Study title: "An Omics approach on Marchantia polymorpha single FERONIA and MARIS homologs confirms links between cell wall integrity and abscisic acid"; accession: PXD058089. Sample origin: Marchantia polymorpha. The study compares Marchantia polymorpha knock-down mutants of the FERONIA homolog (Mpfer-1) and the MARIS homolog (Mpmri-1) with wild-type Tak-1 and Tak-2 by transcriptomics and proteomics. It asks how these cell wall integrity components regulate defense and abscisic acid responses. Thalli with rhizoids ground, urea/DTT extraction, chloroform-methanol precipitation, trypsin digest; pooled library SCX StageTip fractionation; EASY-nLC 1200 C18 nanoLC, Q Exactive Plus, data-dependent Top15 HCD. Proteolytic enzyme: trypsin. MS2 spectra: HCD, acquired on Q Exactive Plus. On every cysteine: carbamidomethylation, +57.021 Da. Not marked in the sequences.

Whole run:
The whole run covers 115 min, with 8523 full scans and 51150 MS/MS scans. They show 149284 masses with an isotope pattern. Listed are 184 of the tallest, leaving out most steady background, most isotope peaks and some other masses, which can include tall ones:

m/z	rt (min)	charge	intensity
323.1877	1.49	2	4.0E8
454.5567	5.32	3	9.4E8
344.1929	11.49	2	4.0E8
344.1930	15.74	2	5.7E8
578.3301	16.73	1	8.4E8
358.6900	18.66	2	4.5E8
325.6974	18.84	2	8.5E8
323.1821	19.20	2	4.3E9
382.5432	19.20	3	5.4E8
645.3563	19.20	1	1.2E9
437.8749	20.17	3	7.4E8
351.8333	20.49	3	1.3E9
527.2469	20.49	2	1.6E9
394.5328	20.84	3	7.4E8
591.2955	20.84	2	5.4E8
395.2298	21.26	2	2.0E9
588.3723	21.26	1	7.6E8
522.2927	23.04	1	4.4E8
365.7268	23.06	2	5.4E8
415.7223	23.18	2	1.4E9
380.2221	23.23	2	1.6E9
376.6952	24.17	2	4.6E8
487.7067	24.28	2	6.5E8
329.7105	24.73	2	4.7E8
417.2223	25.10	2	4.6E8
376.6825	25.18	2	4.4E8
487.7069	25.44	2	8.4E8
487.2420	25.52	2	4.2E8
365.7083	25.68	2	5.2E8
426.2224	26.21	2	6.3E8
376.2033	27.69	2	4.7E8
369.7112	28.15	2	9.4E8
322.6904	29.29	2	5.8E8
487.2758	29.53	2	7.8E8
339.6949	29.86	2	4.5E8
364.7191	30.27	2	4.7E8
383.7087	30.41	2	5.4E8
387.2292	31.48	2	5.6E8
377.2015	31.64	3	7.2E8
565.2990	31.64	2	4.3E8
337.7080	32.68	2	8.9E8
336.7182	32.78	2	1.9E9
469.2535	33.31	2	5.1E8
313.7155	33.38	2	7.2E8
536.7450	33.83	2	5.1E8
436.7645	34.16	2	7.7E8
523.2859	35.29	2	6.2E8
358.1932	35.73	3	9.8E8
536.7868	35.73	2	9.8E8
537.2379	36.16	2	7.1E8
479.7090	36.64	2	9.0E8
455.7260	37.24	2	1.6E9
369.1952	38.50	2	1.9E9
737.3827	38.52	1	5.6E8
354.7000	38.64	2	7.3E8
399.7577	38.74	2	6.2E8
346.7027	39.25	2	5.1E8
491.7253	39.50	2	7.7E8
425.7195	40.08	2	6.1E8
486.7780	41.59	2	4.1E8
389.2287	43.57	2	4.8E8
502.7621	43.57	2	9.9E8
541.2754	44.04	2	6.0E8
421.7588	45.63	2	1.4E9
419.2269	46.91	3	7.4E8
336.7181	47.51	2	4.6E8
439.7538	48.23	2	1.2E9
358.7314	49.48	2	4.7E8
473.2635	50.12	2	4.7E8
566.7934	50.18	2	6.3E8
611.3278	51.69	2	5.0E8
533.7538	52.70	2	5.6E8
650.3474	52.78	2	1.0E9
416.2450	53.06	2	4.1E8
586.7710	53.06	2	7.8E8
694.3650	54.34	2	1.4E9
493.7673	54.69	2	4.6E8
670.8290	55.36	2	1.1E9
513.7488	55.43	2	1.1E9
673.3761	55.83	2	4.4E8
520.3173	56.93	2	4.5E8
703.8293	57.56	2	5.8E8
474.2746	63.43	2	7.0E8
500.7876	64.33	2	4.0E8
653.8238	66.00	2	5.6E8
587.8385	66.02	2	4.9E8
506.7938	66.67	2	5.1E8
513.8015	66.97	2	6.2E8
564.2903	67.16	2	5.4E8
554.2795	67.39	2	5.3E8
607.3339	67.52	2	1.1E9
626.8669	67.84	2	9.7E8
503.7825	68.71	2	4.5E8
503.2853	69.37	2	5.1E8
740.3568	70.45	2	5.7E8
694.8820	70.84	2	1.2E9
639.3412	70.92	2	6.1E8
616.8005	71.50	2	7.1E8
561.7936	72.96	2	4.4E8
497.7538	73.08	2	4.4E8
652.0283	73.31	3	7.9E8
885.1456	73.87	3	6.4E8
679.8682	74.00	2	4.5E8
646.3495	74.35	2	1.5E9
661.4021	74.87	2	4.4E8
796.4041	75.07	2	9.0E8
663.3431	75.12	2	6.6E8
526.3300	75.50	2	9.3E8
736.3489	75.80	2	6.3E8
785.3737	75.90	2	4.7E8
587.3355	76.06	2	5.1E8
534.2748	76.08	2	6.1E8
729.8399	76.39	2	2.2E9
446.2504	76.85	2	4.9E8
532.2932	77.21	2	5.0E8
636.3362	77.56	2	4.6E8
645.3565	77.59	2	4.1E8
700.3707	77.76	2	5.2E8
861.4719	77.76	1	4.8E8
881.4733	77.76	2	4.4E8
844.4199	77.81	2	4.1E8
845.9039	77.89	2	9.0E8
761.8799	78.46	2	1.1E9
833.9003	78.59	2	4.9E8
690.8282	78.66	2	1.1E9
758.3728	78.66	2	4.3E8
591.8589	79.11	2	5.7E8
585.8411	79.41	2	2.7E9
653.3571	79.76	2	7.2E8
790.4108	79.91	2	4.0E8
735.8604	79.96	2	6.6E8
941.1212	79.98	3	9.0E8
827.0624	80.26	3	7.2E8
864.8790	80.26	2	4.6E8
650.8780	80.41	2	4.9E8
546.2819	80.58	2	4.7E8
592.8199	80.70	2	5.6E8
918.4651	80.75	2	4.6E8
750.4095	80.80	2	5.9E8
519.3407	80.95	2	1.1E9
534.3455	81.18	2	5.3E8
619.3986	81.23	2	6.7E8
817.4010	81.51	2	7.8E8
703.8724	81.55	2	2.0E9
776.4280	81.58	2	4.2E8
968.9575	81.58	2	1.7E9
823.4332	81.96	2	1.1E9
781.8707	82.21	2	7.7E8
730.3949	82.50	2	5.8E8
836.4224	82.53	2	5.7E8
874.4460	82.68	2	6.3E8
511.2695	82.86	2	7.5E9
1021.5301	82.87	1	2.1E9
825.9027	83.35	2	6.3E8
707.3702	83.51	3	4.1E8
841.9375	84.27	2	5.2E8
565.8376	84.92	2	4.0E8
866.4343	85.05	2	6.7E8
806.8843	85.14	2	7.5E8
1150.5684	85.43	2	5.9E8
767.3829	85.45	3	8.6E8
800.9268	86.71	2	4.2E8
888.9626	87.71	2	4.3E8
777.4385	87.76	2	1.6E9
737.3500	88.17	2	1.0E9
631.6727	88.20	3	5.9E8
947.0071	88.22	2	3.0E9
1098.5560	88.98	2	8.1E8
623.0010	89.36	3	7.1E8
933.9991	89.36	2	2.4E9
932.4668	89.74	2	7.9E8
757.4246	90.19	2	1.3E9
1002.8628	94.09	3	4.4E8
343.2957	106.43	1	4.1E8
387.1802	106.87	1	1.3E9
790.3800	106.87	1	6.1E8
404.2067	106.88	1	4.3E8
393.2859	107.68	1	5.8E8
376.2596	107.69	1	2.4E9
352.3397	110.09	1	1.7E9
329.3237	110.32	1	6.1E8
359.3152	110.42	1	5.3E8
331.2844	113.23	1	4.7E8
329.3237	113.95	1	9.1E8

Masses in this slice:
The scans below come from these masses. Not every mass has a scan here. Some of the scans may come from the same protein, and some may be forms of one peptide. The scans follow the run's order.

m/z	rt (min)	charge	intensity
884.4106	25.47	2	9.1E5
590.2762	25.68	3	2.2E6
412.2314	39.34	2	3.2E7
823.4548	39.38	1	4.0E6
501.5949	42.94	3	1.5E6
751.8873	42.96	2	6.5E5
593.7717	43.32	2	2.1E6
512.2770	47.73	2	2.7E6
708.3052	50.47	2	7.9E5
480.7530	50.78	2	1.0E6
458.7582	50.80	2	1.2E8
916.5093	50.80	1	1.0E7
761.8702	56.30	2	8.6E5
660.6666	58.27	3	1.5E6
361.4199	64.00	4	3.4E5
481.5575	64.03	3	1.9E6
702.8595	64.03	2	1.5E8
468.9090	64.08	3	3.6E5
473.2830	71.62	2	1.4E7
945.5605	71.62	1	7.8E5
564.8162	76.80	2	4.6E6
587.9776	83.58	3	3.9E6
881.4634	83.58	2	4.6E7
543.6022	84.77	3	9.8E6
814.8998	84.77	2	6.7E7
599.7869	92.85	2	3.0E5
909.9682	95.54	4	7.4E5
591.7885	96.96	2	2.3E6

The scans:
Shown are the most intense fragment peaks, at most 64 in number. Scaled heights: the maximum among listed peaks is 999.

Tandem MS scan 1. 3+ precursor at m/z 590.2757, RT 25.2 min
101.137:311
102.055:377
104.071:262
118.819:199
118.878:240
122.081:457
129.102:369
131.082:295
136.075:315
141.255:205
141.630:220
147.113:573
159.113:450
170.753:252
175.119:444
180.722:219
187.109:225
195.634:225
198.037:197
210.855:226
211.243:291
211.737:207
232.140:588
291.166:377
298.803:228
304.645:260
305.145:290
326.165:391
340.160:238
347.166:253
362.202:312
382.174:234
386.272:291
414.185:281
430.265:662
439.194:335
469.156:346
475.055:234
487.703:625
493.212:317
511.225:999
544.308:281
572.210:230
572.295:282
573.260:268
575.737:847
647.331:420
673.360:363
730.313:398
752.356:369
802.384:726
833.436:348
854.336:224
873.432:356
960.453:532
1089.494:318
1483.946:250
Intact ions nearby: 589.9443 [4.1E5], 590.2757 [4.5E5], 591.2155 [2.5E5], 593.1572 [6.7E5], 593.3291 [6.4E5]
Candidates, best first:
  ATHSNPAESAEENPSVK picked at isotope +1 (confidence 99%)
Identified fragments: 102.06 immonium E, 129.10 y1-18, 147.11 y1, 304.65 b6(2+), 305.15 b6(2+)+i, 340.16 b7(2+), 430.27 y4, 439.19 b9-18(2+), 493.21 b5-18, 511.23 b5, 544.31 y5, 673.36 y6, 802.38 y7, 873.43 y8, 960.45 y9, 1089.49 y10

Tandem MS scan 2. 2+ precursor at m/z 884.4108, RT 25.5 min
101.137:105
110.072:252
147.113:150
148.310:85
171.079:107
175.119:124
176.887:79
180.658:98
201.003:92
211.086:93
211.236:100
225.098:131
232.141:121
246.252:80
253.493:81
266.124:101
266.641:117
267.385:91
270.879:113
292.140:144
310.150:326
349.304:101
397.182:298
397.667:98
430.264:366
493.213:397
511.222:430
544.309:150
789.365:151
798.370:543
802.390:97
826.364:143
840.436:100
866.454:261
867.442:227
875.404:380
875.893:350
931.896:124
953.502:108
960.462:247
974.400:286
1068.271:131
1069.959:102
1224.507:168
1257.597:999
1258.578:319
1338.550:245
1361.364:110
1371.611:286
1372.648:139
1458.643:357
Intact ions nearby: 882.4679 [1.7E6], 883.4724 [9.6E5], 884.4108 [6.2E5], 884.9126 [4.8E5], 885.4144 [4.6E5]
Candidates, best first:
  ATHSNPAESAEENPSVK (confidence 99%)
Identified fragments: 110.07 immonium H, 147.11 y1, 225.10 int HS, 292.14 b3-18, 310.15 b3, 397.18 b4, 430.26 y4, 493.21 b5-18, 511.22 b5, 544.31 y5, 789.37 y15-18(2+), 798.37 y15(2+), 802.39 y7, 875.40 p-18(2+), 875.89 p-17(2+), 960.46 y9, 1224.51 b12, 1257.60 y12, 1338.55 b13

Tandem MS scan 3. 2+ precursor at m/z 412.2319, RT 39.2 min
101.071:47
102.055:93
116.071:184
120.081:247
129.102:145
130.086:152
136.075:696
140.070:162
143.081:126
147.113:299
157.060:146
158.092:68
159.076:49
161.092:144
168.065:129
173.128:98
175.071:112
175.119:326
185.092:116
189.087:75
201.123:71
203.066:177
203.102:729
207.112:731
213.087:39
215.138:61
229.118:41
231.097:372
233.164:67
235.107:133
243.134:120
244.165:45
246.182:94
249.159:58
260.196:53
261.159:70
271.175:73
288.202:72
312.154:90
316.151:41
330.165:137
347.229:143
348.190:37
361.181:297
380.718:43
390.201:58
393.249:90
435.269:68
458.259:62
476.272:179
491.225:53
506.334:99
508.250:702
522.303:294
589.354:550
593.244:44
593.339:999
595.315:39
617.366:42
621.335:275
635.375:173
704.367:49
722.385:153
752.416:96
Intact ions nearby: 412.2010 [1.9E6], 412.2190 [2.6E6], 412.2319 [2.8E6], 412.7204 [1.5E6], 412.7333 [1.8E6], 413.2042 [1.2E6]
Candidates, best first:
  AYIESIK (confidence 99%)
Identified fragments: 102.06 immonium E, 129.10 y1-18, 130.09 y1-17, 136.08 immonium Y, 147.11 y1, 207.11 a2, 235.11 b2, 260.20 y2, 312.15 int IES-18, 330.17 int IES, 347.23 y3, 348.19 b3, 458.26 y4-18, 476.27 y4, 589.35 y5, 752.42 y6
Probable second peptide in the scan: TEASFLR, 2+, precursor 412.22. Ions: 175.12 y1, 231.10 b2, 288.20 y2, 435.27 y3, 522.30 y4, 593.34 y5, 722.39 y6

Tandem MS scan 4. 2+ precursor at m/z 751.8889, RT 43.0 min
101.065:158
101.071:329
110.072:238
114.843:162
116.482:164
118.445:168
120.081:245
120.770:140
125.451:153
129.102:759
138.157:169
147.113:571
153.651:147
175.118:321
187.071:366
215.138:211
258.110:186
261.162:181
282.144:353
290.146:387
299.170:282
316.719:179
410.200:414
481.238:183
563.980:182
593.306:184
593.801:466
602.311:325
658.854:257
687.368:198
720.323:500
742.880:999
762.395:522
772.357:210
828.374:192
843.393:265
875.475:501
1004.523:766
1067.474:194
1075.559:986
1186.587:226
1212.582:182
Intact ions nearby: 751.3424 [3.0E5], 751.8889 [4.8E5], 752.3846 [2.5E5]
Candidates, best first:
  EGLQAELTEEQKK (confidence 99%)
Identified fragments: 101.07 immonium Q, 129.10 y1-18, 147.11 y1, 187.07 b2, 215.14 int LT, 282.14 b3-18, 299.17 int GLQ, 410.20 b4-18, 481.24 b5-18, 593.31 y10-18(2+), 593.80 y10-17(2+), 602.31 y10(2+), 658.85 y11(2+), 687.37 y12(2+), 742.88 p-18(2+), 762.40 y6, 875.48 y7, 1004.52 y8, 1075.56 y9, 1186.59 y10-17

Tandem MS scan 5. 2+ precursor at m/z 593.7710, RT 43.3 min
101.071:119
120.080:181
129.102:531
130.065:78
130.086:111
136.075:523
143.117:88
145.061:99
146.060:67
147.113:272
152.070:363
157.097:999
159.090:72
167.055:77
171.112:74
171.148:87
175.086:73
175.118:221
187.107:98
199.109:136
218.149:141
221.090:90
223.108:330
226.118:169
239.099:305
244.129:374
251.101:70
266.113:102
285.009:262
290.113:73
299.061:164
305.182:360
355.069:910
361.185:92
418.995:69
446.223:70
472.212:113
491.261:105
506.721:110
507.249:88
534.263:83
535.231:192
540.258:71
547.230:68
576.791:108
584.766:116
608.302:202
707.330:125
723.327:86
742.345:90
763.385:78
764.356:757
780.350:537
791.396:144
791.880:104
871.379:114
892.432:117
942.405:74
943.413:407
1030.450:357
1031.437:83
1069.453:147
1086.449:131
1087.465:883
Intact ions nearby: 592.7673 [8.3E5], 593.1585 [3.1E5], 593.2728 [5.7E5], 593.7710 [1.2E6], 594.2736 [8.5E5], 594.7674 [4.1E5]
Candidates, best first: unidentified

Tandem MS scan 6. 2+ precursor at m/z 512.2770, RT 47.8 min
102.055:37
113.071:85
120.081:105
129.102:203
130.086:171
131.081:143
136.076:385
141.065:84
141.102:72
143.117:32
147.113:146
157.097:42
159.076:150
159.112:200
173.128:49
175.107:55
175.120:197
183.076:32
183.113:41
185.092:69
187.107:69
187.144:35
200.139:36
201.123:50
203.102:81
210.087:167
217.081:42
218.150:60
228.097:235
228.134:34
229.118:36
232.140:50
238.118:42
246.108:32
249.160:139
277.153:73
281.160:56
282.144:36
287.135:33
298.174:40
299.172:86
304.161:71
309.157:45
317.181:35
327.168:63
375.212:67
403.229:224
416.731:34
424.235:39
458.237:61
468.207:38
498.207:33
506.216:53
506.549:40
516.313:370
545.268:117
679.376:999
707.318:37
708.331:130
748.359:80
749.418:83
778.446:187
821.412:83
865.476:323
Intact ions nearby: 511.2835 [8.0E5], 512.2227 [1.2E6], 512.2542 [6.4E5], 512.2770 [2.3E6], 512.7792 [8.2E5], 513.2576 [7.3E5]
Candidates, best first:
  GTSVYLVER (confidence 99%)
Identified fragments: 102.06 immonium E, 131.08 a2, 136.08 immonium Y, 141.07 b2-18, 159.08 b2, 159.11 int SV-28, 175.12 y1, 187.11 int SV, 201.12 int VE-28, 228.10 b3-18, 229.12 int VE, 246.11 b3, 249.16 int YL-28, 277.15 int YL, 287.14 y2-17, 304.16 y2, 327.17 b4-18, 403.23 y3, 424.24 y7-18(2+), 516.31 y4, 679.38 y5, 778.45 y6, 865.48 y7

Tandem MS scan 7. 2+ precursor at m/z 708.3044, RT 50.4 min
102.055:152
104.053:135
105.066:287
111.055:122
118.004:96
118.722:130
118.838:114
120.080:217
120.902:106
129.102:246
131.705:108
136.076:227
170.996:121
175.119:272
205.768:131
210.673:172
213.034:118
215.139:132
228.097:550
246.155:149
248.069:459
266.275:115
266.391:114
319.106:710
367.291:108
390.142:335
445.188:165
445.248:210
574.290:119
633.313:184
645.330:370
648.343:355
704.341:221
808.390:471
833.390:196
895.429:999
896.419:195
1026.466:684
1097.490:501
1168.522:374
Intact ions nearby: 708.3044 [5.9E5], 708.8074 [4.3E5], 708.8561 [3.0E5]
Candidates, best first:
  SCAAMSYAEAQAR (confidence 99%)
Identified fragments: 102.06 immonium E, 104.05 immonium M, 136.08 immonium Y, 175.12 y1, 246.16 y2, 248.07 b2, 319.11 b3, 390.14 b4, 445.25 y4, 574.29 y5, 645.33 y6, 808.39 y7, 895.43 y8, 1026.47 y9, 1097.49 y10, 1168.52 y11

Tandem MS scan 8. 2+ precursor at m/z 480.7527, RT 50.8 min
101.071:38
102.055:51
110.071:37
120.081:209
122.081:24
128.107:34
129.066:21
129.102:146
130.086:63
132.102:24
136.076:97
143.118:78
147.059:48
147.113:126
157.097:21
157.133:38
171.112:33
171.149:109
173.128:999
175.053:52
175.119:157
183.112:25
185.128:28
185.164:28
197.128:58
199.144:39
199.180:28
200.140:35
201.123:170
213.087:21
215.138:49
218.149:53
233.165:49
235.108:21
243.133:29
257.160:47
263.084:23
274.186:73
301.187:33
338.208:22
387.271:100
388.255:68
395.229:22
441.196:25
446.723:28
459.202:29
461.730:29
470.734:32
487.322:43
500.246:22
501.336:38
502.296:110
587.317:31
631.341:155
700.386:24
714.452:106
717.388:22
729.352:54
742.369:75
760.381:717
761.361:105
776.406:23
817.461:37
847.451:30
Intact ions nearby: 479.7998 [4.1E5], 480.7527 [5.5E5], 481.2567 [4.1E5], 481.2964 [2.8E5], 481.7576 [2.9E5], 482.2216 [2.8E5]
Candidates, best first:
  SIEEDIVR (confidence 98%)
Identified fragments: 102.06 immonium E, 173.13 a2, 175.12 y1, 183.11 b2-18, 201.12 b2, 215.14 int IE-28, 243.13 int IE, 257.16 y2-17, 274.19 y2, 387.27 y3, 441.20 b4-18, 459.20 b4, 502.30 y4, 631.34 y5, 742.37 y6-18, 760.38 y6

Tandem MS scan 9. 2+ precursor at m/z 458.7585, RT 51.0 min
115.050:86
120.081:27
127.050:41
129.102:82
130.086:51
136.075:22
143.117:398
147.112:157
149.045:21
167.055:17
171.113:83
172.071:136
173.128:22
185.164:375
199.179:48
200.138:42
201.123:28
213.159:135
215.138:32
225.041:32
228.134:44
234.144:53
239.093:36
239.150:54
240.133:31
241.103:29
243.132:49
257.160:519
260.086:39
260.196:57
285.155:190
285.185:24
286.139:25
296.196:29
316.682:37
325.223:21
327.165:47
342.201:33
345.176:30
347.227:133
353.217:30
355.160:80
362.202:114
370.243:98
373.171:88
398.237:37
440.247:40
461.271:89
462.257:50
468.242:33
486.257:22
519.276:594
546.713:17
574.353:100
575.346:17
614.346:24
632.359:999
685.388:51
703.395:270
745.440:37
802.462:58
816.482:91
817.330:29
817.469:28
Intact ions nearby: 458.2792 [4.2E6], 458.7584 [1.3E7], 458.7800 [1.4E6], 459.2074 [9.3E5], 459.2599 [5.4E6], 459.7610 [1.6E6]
Candidates, best first:
  GGGILGDSIK (confidence 99%)
Identified fragments: 115.05 b2, 129.10 y1-18, 130.09 y1-17, 143.12 int GI-28, 147.11 y1, 171.11 int GI, 172.07 b3, 173.13 int SI-28, 201.12 int SI, 228.13 int GGI, 257.16 a4, 260.09 int GDS, 260.20 y2, 285.16 b4, 286.14 int LGD, 316.68 y6(2+), 347.23 y3, 370.24 a5, 373.17 int LGDS, 398.24 b5, 462.26 y4, 519.28 y5, 614.35 y6-18, 632.36 y6, 745.44 y7, 802.46 y8

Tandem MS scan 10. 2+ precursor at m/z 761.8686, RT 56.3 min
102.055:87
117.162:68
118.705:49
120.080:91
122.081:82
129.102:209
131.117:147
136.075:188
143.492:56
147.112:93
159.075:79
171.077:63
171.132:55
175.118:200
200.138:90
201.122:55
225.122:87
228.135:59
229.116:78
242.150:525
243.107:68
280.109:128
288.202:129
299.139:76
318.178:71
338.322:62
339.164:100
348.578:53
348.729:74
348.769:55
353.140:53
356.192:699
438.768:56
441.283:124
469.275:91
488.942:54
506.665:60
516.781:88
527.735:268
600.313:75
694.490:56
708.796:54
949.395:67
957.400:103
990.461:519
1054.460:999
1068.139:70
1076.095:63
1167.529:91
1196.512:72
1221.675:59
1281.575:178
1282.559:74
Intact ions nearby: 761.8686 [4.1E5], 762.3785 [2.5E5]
Candidates, best first:
  LQNLPGSEM[Oxidation]GGFTR (confidence 90%)
Identified fragments: 102.06 immonium E, 120.08 immonium F, 175.12 y1, 200.14 int NL-28, 225.12 b2-17, 228.14 int NL, 242.15 b2, 243.11 int QN, 339.16 b3-17, 356.19 b3, 441.28 a4, 469.28 b4, 527.74 y10(2+), 957.40 y9, 990.46 y10-64, 1054.46 y10, 1167.53 y11, 1281.58 y12

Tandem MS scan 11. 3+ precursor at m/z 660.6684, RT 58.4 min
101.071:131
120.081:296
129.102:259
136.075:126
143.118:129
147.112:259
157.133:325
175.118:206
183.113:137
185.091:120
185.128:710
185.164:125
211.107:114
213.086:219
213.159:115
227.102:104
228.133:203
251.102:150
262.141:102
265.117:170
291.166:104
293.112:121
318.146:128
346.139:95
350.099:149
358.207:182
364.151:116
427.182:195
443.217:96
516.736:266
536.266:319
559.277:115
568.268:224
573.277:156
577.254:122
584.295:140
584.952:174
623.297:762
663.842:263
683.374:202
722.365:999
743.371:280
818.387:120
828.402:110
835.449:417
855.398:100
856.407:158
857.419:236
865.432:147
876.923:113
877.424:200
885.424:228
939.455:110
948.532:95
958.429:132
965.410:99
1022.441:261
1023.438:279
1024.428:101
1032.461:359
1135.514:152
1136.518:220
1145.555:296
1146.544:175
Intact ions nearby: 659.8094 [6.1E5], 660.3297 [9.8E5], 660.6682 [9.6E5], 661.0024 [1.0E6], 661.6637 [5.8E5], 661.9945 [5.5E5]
Candidates, best first:
  KSAAPEVSDM[Oxidation]LLVSSSAGSK (confidence 99%)
Identified fragments: 129.10 y1-18, 147.11 y1, 228.13 b5(2+), 291.17 y3, 350.10 int SDM[Oxidation], 358.21 b4, 443.22 b9(2+), 516.74 b10(2+), 536.27 y6, 573.28 b11(2+), 623.30 y7, 683.37 b7, 722.37 y8, 835.45 y9, 885.42 b9, 948.53 y10, 1032.46 b10, 1145.56 b11

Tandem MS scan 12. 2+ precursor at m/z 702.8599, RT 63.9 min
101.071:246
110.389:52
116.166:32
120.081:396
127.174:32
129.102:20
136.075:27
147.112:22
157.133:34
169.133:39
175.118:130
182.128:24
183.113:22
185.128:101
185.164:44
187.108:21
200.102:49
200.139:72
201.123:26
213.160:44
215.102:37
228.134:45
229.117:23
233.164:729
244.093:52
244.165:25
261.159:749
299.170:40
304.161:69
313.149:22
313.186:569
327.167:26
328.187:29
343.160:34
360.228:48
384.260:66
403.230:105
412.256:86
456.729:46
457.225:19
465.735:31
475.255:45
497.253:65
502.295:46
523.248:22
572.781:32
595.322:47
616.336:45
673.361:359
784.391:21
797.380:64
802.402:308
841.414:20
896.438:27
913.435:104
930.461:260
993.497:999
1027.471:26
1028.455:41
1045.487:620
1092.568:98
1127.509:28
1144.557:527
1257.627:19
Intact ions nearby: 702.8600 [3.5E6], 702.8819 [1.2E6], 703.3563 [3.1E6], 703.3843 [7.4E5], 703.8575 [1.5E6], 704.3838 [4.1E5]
Candidates, best first:
  FLVDQEGNVVER (confidence 99%)
Identified fragments: 101.07 immonium Q, 120.08 immonium F, 175.12 y1, 185.16 int LV-28, 187.11 int VD-28, 201.12 int VE-28, 213.16 int LV, 215.10 int VD, 229.12 int VE, 233.16 a2, 244.09 int DQ, 261.16 b2, 304.16 y2, 313.19 int NVV, 328.19 int LVD, 343.16 int VDQ, 360.23 b3, 403.23 y3, 456.73 y8-18(2+), 457.23 y8-17(2+), 465.74 y8(2+), 475.26 b4, 502.30 y4, 523.25 y9(2+), 572.78 y10(2+), 616.34 y5, 673.36 y6, 784.39 y7-18, 802.40 y7, 913.44 y8-17, 930.46 y8, 1027.47 y9-18, 1028.46 y9-17, 1045.49 y9, 1144.56 y10

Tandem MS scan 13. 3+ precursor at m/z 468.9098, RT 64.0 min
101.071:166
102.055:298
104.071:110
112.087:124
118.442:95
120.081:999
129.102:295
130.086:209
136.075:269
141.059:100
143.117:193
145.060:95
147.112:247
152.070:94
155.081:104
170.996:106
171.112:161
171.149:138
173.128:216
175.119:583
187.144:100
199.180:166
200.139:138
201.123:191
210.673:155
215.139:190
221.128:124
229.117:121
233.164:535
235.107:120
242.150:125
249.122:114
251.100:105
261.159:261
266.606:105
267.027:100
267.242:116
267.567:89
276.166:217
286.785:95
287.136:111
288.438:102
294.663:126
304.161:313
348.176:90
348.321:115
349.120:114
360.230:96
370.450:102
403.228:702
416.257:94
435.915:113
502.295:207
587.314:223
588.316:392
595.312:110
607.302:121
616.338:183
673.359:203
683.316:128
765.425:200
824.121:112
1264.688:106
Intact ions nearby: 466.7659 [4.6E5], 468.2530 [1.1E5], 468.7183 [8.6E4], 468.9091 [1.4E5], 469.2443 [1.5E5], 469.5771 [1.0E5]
The same neutral mass as scan 12, in a different charge state and at about the same time. Recurring here: that scan's b2, b3, y1, y2, y3, y4, y5 and y6.
Candidates, best first:
  FLVDQEGNVVER (confidence 99%)
Identified fragments: 101.07 immonium Q, 102.06 immonium E, 112.09 immonium R-17, 120.08 immonium F, 175.12 y1, 233.16 a2, 261.16 b2, 287.14 y2-17, 304.16 y2, 360.23 b3, 403.23 y3, 502.30 y4, 616.34 y5, 673.36 y6

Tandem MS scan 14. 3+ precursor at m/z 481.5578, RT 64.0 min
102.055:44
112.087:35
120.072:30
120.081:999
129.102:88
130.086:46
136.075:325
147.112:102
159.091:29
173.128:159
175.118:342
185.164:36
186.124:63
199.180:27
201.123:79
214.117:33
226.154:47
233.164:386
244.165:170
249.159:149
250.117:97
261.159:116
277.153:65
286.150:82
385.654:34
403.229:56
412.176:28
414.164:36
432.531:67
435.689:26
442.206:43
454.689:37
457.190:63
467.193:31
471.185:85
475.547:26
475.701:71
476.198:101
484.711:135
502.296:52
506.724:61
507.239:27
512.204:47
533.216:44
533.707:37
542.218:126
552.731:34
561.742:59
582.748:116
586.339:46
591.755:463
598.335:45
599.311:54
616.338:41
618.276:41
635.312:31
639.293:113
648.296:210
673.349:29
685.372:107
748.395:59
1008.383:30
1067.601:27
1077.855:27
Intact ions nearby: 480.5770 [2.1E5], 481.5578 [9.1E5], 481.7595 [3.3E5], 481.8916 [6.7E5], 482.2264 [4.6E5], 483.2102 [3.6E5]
Against scan 13, the neutral mass is about 37.94 Da heavier. Recurring here: scan 13's b2, y1, y3, y4 and y5.
Candidates, best first:
  FLVDQEGNVVER and a calcium ion in place of two protons (+37.947 Da), position not fixed by the fragments (confidence 90%)
Identified fragments: 102.06 immonium E, 112.09 immonium R-17, 120.08 immonium F, 175.12 y1, 186.12 int NV-28, 214.12 int NV, 233.16 a2, 261.16 b2, 286.15 y2-18, 403.23 y3, 432.53 y11(3+), 475.55 p-18(3+), 475.70 y8-18(2+), 476.20 y8-17(2+), 484.71 y8(2+), 502.30 y4, 533.22 y9-18(2+), 533.71 y9-17(2+), 542.22 y9(2+), 582.75 y10-18(2+), 591.76 y10(2+), 599.31 y5-17, 616.34 y5, 639.29 y11-18(2+), 648.30 y11(2+)

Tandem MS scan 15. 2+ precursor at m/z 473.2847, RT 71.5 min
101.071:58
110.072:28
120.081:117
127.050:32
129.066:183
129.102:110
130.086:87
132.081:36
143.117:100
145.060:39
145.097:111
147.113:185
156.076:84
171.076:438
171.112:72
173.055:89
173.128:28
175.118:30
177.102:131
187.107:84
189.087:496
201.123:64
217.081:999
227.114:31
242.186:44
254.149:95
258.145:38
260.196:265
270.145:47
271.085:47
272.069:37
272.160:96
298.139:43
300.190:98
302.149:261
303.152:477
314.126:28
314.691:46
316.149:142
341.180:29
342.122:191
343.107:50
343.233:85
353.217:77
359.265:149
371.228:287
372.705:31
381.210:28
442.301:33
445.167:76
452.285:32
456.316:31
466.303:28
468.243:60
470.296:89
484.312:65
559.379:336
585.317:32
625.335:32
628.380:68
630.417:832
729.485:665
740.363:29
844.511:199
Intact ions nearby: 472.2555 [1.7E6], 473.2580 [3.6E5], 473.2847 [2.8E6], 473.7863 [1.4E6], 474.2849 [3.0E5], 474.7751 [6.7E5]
Candidates, best first:
  TDVASLVLK (confidence 99%)
Identified fragments: 129.10 y1-18, 130.09 y1-17, 143.12 int VA-28, 147.11 y1, 171.11 int VA, 173.13 int SL-28, 189.09 a2, 201.12 int SL, 217.08 b2, 242.19 y2-18, 254.15 int ASL-18, 258.15 int VAS, 260.20 y2, 272.16 int ASL, 298.14 b3-18, 300.19 int SLV, 316.15 b3, 359.27 y3, 371.23 int VASL, 559.38 y5, 630.42 y6, 729.49 y7, 844.51 y8

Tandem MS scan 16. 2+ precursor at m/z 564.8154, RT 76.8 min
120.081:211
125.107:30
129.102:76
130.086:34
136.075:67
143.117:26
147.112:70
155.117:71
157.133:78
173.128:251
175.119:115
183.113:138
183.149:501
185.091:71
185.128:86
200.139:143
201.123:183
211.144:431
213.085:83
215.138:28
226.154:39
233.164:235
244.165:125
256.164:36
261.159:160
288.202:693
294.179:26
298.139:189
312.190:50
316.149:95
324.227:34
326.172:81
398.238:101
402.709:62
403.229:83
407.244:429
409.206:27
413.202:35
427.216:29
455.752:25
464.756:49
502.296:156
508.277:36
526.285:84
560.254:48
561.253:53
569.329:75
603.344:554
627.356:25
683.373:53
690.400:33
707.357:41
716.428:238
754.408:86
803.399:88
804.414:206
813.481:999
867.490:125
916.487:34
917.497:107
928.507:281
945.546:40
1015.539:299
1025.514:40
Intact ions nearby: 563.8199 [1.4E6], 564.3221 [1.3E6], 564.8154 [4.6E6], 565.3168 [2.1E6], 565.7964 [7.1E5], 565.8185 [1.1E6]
Candidates, best first:
  LSDPLTVDLR (confidence 99%)
Identified fragments: 173.13 a2, 175.12 y1, 183.11 b2-18, 183.15 int PL-28, 185.09 int DP-28, 201.12 b2, 211.14 int PL, 213.09 int DP, 215.14 int LT, 288.20 y2, 294.18 int PLT-18, 298.14 b3-18, 312.19 int PLT, 316.15 b3, 326.17 int DPL, 398.24 y7-18(2+), 403.23 y3, 407.24 y7(2+), 413.20 b4, 427.22 int DPLT, 455.75 y8-18(2+), 464.76 y8(2+), 502.30 y4, 508.28 y9(2+), 526.29 b5, 603.34 y5, 716.43 y6, 813.48 y7, 928.51 y8, 1015.54 y9

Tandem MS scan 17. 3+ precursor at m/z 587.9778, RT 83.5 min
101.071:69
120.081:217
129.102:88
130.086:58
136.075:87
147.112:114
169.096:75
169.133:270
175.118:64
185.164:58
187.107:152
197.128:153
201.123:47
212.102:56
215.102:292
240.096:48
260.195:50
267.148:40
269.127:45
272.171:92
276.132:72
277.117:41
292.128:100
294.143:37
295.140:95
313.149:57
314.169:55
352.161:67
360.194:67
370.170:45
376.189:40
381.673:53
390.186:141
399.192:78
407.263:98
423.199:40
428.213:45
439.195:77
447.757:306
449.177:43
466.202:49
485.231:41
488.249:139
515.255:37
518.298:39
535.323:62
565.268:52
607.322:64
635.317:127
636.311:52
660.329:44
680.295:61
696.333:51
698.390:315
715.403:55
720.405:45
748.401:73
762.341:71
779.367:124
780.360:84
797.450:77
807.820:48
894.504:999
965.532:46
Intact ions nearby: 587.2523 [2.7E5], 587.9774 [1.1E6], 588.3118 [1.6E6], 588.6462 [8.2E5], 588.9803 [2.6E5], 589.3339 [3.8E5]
Candidates, best first:
  VDVNGPNTAPVYQFLK (confidence 99%)
Identified fragments: 101.07 immonium Q, 120.08 immonium F, 129.10 y1-18, 130.09 y1-17, 136.08 immonium Y, 147.11 y1, 169.10 int AP, 169.13 int PV-28, 187.11 a2, 197.13 int PV, 212.10 int PN, 215.10 b2, 260.20 y2, 276.13 int QF, 292.13 int YQ, 295.14 int PNT-18, 313.15 int PNT, 314.17 b3, 370.17 int GPNT, 407.26 y3, 428.21 b4, 439.20 int YQF, 447.76 y7(2+), 485.23 b5, 488.25 int PVYQ, 518.30 y4-17, 535.32 y4, 635.32 int PVYQF, 696.33 b7, 698.39 y5, 748.40 int PVYQFL, 779.37 b8-18, 780.36 b8-17, 797.45 y6, 894.50 y7, 965.53 y8

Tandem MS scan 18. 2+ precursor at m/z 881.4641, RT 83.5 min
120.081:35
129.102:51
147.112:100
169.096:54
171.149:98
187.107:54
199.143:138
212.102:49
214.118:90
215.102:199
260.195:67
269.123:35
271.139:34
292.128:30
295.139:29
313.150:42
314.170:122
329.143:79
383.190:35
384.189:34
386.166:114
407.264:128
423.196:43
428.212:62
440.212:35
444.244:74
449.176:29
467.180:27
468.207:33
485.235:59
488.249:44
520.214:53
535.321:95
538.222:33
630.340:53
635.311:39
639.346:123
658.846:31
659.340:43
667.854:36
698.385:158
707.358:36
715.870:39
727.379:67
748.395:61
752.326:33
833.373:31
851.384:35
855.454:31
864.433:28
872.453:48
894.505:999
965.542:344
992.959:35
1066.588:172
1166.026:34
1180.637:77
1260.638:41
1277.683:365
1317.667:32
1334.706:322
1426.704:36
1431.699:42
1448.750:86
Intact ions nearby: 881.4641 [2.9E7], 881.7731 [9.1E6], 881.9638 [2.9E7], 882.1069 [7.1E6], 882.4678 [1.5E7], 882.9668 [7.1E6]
Same neutral mass as scan 17, in a different charge state and at about the same time. The peaks in common include that scan's b5, y1, y2, y3, y4, y5, y7 and y8.
Candidates, best first:
  VDVNGPNTAPVYQFLK (confidence 99%)
Identified fragments: 120.08 immonium F, 129.10 y1-18, 147.11 y1, 169.10 int AP, 187.11 a2, 212.10 int PN, 214.12 int VN, 215.10 b2, 260.20 y2, 269.12 int NGP, 271.14 int VNG, 292.13 int YQ, 295.14 int PNT-18, 313.15 int PNT, 314.17 b3, 329.14 int DVN, 384.19 int PNTA, 386.17 int DVNG, 407.26 y3, 428.21 b4, 468.21 b5-17, 485.24 b5, 488.25 int PVYQ, 535.32 y4, 630.34 y11-18(2+), 639.35 y11(2+), 658.85 y12-18(2+), 659.34 y12-17(2+), 667.85 y12(2+), 698.39 y5, 715.87 y13-18(2+), 748.40 int PVYQFL, 851.38 b9-17, 872.45 p-18(2+), 894.51 y7, 965.54 y8, 1066.59 y9, 1180.64 y10, 1277.68 y11, 1317.67 y12-17, 1334.71 y12, 1448.75 y13

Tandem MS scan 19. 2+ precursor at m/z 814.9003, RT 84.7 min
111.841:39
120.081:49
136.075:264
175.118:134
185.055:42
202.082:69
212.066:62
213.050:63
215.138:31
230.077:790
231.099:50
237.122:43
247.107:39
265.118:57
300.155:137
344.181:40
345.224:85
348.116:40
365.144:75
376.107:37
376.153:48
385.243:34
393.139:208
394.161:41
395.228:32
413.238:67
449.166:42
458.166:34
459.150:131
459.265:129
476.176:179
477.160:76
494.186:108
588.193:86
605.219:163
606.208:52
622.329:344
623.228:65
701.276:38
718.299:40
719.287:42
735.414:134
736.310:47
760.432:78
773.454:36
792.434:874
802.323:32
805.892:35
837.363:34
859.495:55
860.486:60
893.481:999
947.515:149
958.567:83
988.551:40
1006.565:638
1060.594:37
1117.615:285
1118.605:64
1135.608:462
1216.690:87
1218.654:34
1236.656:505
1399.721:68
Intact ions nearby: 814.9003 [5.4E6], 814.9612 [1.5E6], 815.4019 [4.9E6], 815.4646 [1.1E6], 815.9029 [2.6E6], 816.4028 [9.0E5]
Candidates, best first:
  DNYTELTGLYNGLR (confidence 99%)
Identified fragments: 136.08 immonium Y, 175.12 y1, 202.08 a2, 212.07 b2-18, 213.05 b2-17, 215.14 int LT, 230.08 b2, 231.10 int TE, 237.12 int YT-28, 247.11 int YT-18, 265.12 int YT, 344.18 int TEL, 345.22 y3, 365.14 a3, 385.24 int LTGL, 393.14 b3, 394.16 int YTE, 459.27 y4, 476.18 b4-18, 477.16 b4-17, 494.19 b4, 605.22 b5-18, 606.21 b5-17, 622.33 y5, 623.23 b5, 718.30 b6-18, 719.29 b6-17, 735.41 y6, 736.31 b6, 792.43 y7, 805.89 p-18(2+), 837.36 b7, 893.48 y8, 988.55 y9-18, 1006.57 y9, 1135.61 y10, 1218.65 y11-18, 1236.66 y11, 1399.72 y12
Probable second peptide in the scan: EGLLVGISSGAATAAAIK, 2+, precursor 814.96. Ions: 300.16 b3, 413.24 b4, 773.45 y9, 860.49 y10, 947.52 y11, 1060.59 y12, 1117.62 y13, 1216.69 y14

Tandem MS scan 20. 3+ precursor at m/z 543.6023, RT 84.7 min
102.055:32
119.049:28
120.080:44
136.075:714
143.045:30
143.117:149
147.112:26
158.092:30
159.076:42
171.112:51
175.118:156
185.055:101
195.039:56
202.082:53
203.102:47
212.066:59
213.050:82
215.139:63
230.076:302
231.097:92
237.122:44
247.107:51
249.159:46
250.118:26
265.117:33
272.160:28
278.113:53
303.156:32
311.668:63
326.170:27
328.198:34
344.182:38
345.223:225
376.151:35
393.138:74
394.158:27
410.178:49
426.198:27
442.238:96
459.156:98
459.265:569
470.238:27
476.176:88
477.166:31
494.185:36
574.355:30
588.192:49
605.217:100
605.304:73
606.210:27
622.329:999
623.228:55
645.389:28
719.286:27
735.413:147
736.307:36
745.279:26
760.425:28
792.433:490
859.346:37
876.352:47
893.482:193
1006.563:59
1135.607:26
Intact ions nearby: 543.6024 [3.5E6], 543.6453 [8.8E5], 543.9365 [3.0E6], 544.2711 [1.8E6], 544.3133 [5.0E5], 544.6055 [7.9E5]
The same neutral mass as scan 19, in a different charge state and at about the same time. Shared peaks include scan 19's y3, y4, y5, y6, y7, y8, y9 and y10.
Candidates, best first:
  DNYTELTGLYNGLR (confidence 99%)
Identified fragments: 102.06 immonium E, 136.08 immonium Y, 143.12 int GL-28, 158.09 y1-17, 159.08 int TG, 171.11 int GL, 175.12 y1, 202.08 a2, 203.10 int TE-28, 212.07 b2-18, 213.05 b2-17, 215.14 int LT, 230.08 b2, 231.10 int TE, 237.12 int YT-28, 247.11 int YT-18, 250.12 int NY-28, 265.12 int YT, 272.16 int LTG, 278.11 int NY, 303.16 y5-17(2+), 311.67 y5(2+), 326.17 int TEL-18, 328.20 y3-17, 344.18 int TEL, 345.22 y3, 376.15 int YTE-18, 393.14 b3, 394.16 int YTE, 442.24 y4-17, 459.27 y4, 476.18 b4-18, 494.19 b4, 605.22 b5-18, 605.30 y5-17, 622.33 y5, 623.23 b5, 719.29 b6-17, 735.41 y6, 736.31 b6, 792.43 y7, 893.48 y8, 1006.56 y9, 1135.61 y10

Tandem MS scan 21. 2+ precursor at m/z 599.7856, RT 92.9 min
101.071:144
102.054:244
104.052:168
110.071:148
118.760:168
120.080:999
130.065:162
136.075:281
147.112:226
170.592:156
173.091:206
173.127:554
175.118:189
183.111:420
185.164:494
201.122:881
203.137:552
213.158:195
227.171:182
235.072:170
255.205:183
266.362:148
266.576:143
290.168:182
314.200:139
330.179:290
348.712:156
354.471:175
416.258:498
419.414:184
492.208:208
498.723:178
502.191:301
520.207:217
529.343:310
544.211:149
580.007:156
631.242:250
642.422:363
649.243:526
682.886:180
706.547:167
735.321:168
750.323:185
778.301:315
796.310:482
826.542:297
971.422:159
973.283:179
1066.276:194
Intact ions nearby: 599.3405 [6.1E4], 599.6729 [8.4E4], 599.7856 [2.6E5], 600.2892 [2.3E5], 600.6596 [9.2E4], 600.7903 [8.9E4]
Candidates, best first:
  SM[Oxidation]DGIEFLSLA (confidence 99%)
Identified fragments: 102.05 immonium E, 104.05 immonium M, 120.08 immonium F, 203.14 y2, 235.07 b2, 290.17 y3, 492.21 a5, 502.19 b5-18, 520.21 b5, 649.24 b6, 778.30 b7-18, 796.31 b7

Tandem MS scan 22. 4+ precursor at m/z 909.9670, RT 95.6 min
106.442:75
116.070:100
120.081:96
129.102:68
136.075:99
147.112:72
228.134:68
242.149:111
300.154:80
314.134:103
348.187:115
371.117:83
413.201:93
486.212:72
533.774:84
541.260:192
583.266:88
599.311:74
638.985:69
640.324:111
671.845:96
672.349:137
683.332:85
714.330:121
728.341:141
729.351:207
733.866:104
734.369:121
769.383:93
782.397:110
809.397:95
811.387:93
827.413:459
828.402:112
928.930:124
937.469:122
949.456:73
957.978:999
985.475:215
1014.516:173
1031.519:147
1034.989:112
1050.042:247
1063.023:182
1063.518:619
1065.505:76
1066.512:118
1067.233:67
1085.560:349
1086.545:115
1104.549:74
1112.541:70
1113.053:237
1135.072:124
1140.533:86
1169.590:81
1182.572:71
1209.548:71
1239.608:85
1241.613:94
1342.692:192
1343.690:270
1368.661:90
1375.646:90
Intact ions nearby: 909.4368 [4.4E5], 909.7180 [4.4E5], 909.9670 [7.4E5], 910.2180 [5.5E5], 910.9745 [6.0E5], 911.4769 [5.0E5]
Candidates, best first:
  IADEGLEVPTDVQVAAIPTILDGHDAAIQSFTGSGK picked at isotope +1 (confidence 90%)
Identified fragments: 120.08 immonium F, 129.10 y1-18, 147.11 y1, 242.15 int VAA, 300.15 b3, 314.13 int PTD, 348.19 y4, 413.20 int VPTD, 486.21 b5, 533.77 y11(2+), 541.26 int PTDVQ, 599.31 b6, 638.99 y19(3+), 640.32 int PTDVQV, 683.33 y7, 728.34 b7, 729.35 b7+i, 809.40 b8-18, 811.39 y8, 827.41 b8, 949.46 y19-17(2+), 957.98 y19(2+), 1014.52 y20(2+), 1050.04 y21(2+), 1085.56 y22(2+), 1112.54 a11, 1135.07 y23(2+), 1140.53 b11, 1239.61 b12, 1375.65 y14

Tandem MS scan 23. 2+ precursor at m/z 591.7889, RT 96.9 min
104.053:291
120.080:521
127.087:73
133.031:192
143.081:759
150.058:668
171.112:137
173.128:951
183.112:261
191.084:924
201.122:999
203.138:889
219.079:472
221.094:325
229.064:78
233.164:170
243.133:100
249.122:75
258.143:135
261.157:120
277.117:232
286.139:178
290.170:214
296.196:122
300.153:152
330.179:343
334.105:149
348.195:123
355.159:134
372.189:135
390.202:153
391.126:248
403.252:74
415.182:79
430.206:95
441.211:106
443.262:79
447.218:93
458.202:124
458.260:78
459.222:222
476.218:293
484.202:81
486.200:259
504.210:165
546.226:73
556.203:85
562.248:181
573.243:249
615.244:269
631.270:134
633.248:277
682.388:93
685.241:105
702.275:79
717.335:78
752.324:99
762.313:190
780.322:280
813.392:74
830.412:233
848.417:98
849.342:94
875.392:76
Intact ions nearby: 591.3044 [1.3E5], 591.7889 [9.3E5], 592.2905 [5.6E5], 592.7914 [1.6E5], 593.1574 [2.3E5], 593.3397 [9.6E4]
Relative to scan 21, the neutral mass is about 15.99 Da lighter. The peaks in common include scan 21's y2 and y3. Shifted by that mass: scan 21's b2 to 219.08, b5 to 504.21, b6 to 633.25, b7 to 780.32.
Candidates, best first:
  SMDGIEFLSLA (confidence 99%)
Identified fragments: 104.05 immonium M, 120.08 immonium F, 191.08 a2, 203.14 y2, 219.08 b2, 286.14 int DGI, 290.17 y3, 300.15 int GIE, 334.11 b3, 372.19 int IEF-18, 390.20 int IEF, 391.13 b4, 403.25 y4, 415.18 int DGIE, 447.22 int GIEF, 476.22 a5, 486.20 b5-18, 504.21 b5, 615.24 b6-18, 633.25 b6, 752.32 a7, 762.31 b7-18, 780.32 b7, 875.39 b8-18

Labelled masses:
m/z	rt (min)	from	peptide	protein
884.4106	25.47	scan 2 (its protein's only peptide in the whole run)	ATHSNPAESAEENPSVK	RNA helicase (A0A176VW14) (rests on one peptide)
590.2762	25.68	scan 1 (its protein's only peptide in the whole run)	ATHSNPAESAEENPSVK picked at isotope +1	RNA helicase (A0A176VW14) (rests on one peptide)
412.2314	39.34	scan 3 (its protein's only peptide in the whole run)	AYIESIK	RanBP2-type domain-containing protein (A0A2R6WGA7) (rests on one peptide)
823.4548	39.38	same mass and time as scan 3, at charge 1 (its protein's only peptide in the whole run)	AYIESIK	RanBP2-type domain-containing protein (A0A2R6WGA7) (rests on one peptide)
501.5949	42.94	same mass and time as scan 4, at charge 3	EGLQAELTEEQKK	Pre-mRNA-processing factor 17 (A0A176VSF6)
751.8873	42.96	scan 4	EGLQAELTEEQKK	Pre-mRNA-processing factor 17 (A0A176VSF6)
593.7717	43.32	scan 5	unknown	-
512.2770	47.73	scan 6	GTSVYLVER	S1 motif domain-containing protein (A0A2R6WKD0)
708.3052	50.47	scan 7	SCAAMSYAEAQAR	S1 motif domain-containing protein (A0A2R6WKD0)
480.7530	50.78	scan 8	SIEEDIVR	Glutathione peroxidase (A0A176W7S3)
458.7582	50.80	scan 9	GGGILGDSIK	Glutathione peroxidase (A0A176W7S3)
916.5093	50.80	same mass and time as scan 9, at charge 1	GGGILGDSIK	Glutathione peroxidase (A0A176W7S3)
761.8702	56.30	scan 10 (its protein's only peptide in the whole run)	LQNLPGSEM[Oxidation]GGFTR	Hydroxyproline O-arabinosyltransferase-like domain-containing protein (A0A176W9L2) (rests on one peptide)
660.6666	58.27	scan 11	KSAAPEVSDM[Oxidation]LLVSSSAGSK	Pre-mRNA-processing factor 17 (A0A176VSF6)
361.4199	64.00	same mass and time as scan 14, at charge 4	FLVDQEGNVVER with a calcium ion in place of two protons (+37.947 Da) (unlocalised)	Glutathione peroxidase (A0A176W7S3)
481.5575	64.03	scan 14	FLVDQEGNVVER and a calcium ion in place of two protons (+37.947 Da), position not fixed by the fragments	Glutathione peroxidase (A0A176W7S3)
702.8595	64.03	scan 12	FLVDQEGNVVER	Glutathione peroxidase (A0A176W7S3)
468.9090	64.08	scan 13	FLVDQEGNVVER	Glutathione peroxidase (A0A176W7S3)
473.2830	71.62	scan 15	TDVASLVLK	NAD(P)-binding domain-containing protein (A0A176VJ11)
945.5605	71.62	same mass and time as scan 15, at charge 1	TDVASLVLK	NAD(P)-binding domain-containing protein (A0A176VJ11)
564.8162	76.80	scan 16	LSDPLTVDLR	S1 motif domain-containing protein (A0A2R6WKD0)
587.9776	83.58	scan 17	VDVNGPNTAPVYQFLK	Glutathione peroxidase (A0A176W7S3)
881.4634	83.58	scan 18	VDVNGPNTAPVYQFLK	Glutathione peroxidase (A0A176W7S3)
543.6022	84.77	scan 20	DNYTELTGLYNGLR	Glutathione peroxidase (A0A176W7S3)
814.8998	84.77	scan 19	DNYTELTGLYNGLR	Glutathione peroxidase (A0A176W7S3)
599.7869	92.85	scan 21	SM[Oxidation]DGIEFLSLA	NAD(P)-binding domain-containing protein (A0A176VJ11)
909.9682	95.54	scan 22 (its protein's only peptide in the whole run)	IADEGLEVPTDVQVAAIPTILDGHDAAIQSFTGSGK picked at isotope +1	RNA helicase (A0A176VW14) (rests on one peptide)
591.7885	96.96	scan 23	SMDGIEFLSLA	NAD(P)-binding domain-containing protein (A0A176VJ11)

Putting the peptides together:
- Scans 1, 2 and 22: 2 peptides of RNA helicase (AXG93_4343s1000, A0A176VW14). These scans cover residues 118-153 and 297-313 of its 584 residues.
- Scans 4 and 11: 2 peptides of Pre-mRNA-processing factor 17 (AXG93_3340s1060, A0A176VSF6). These scans cover residues 77-96 and 248-260 of its 618 residues.
- Scans 6, 7 and 16: 3 peptides of S1 motif domain-containing protein (MARPO_0081s0047, A0A2R6WKD0). These scans cover residues 525-533, 582-594 and 600-609 of its 940 residues.
- Scans 8, 9, 12, 13, 14, 17, 18, 19 and 20: 5 peptides of Glutathione peroxidase (AXG93_146s1130, A0A176W7S3). These scans cover residues 52-65, 108-123, 127-136, 142-153 and 162-169 of its 188 residues.
- Scans 15, 21 and 23: 2 peptides of NAD(P)-binding domain-containing protein (AXG93_4905s1030, A0A176VJ11). These scans cover residues 276-284 and 310-320 of its 320 residues.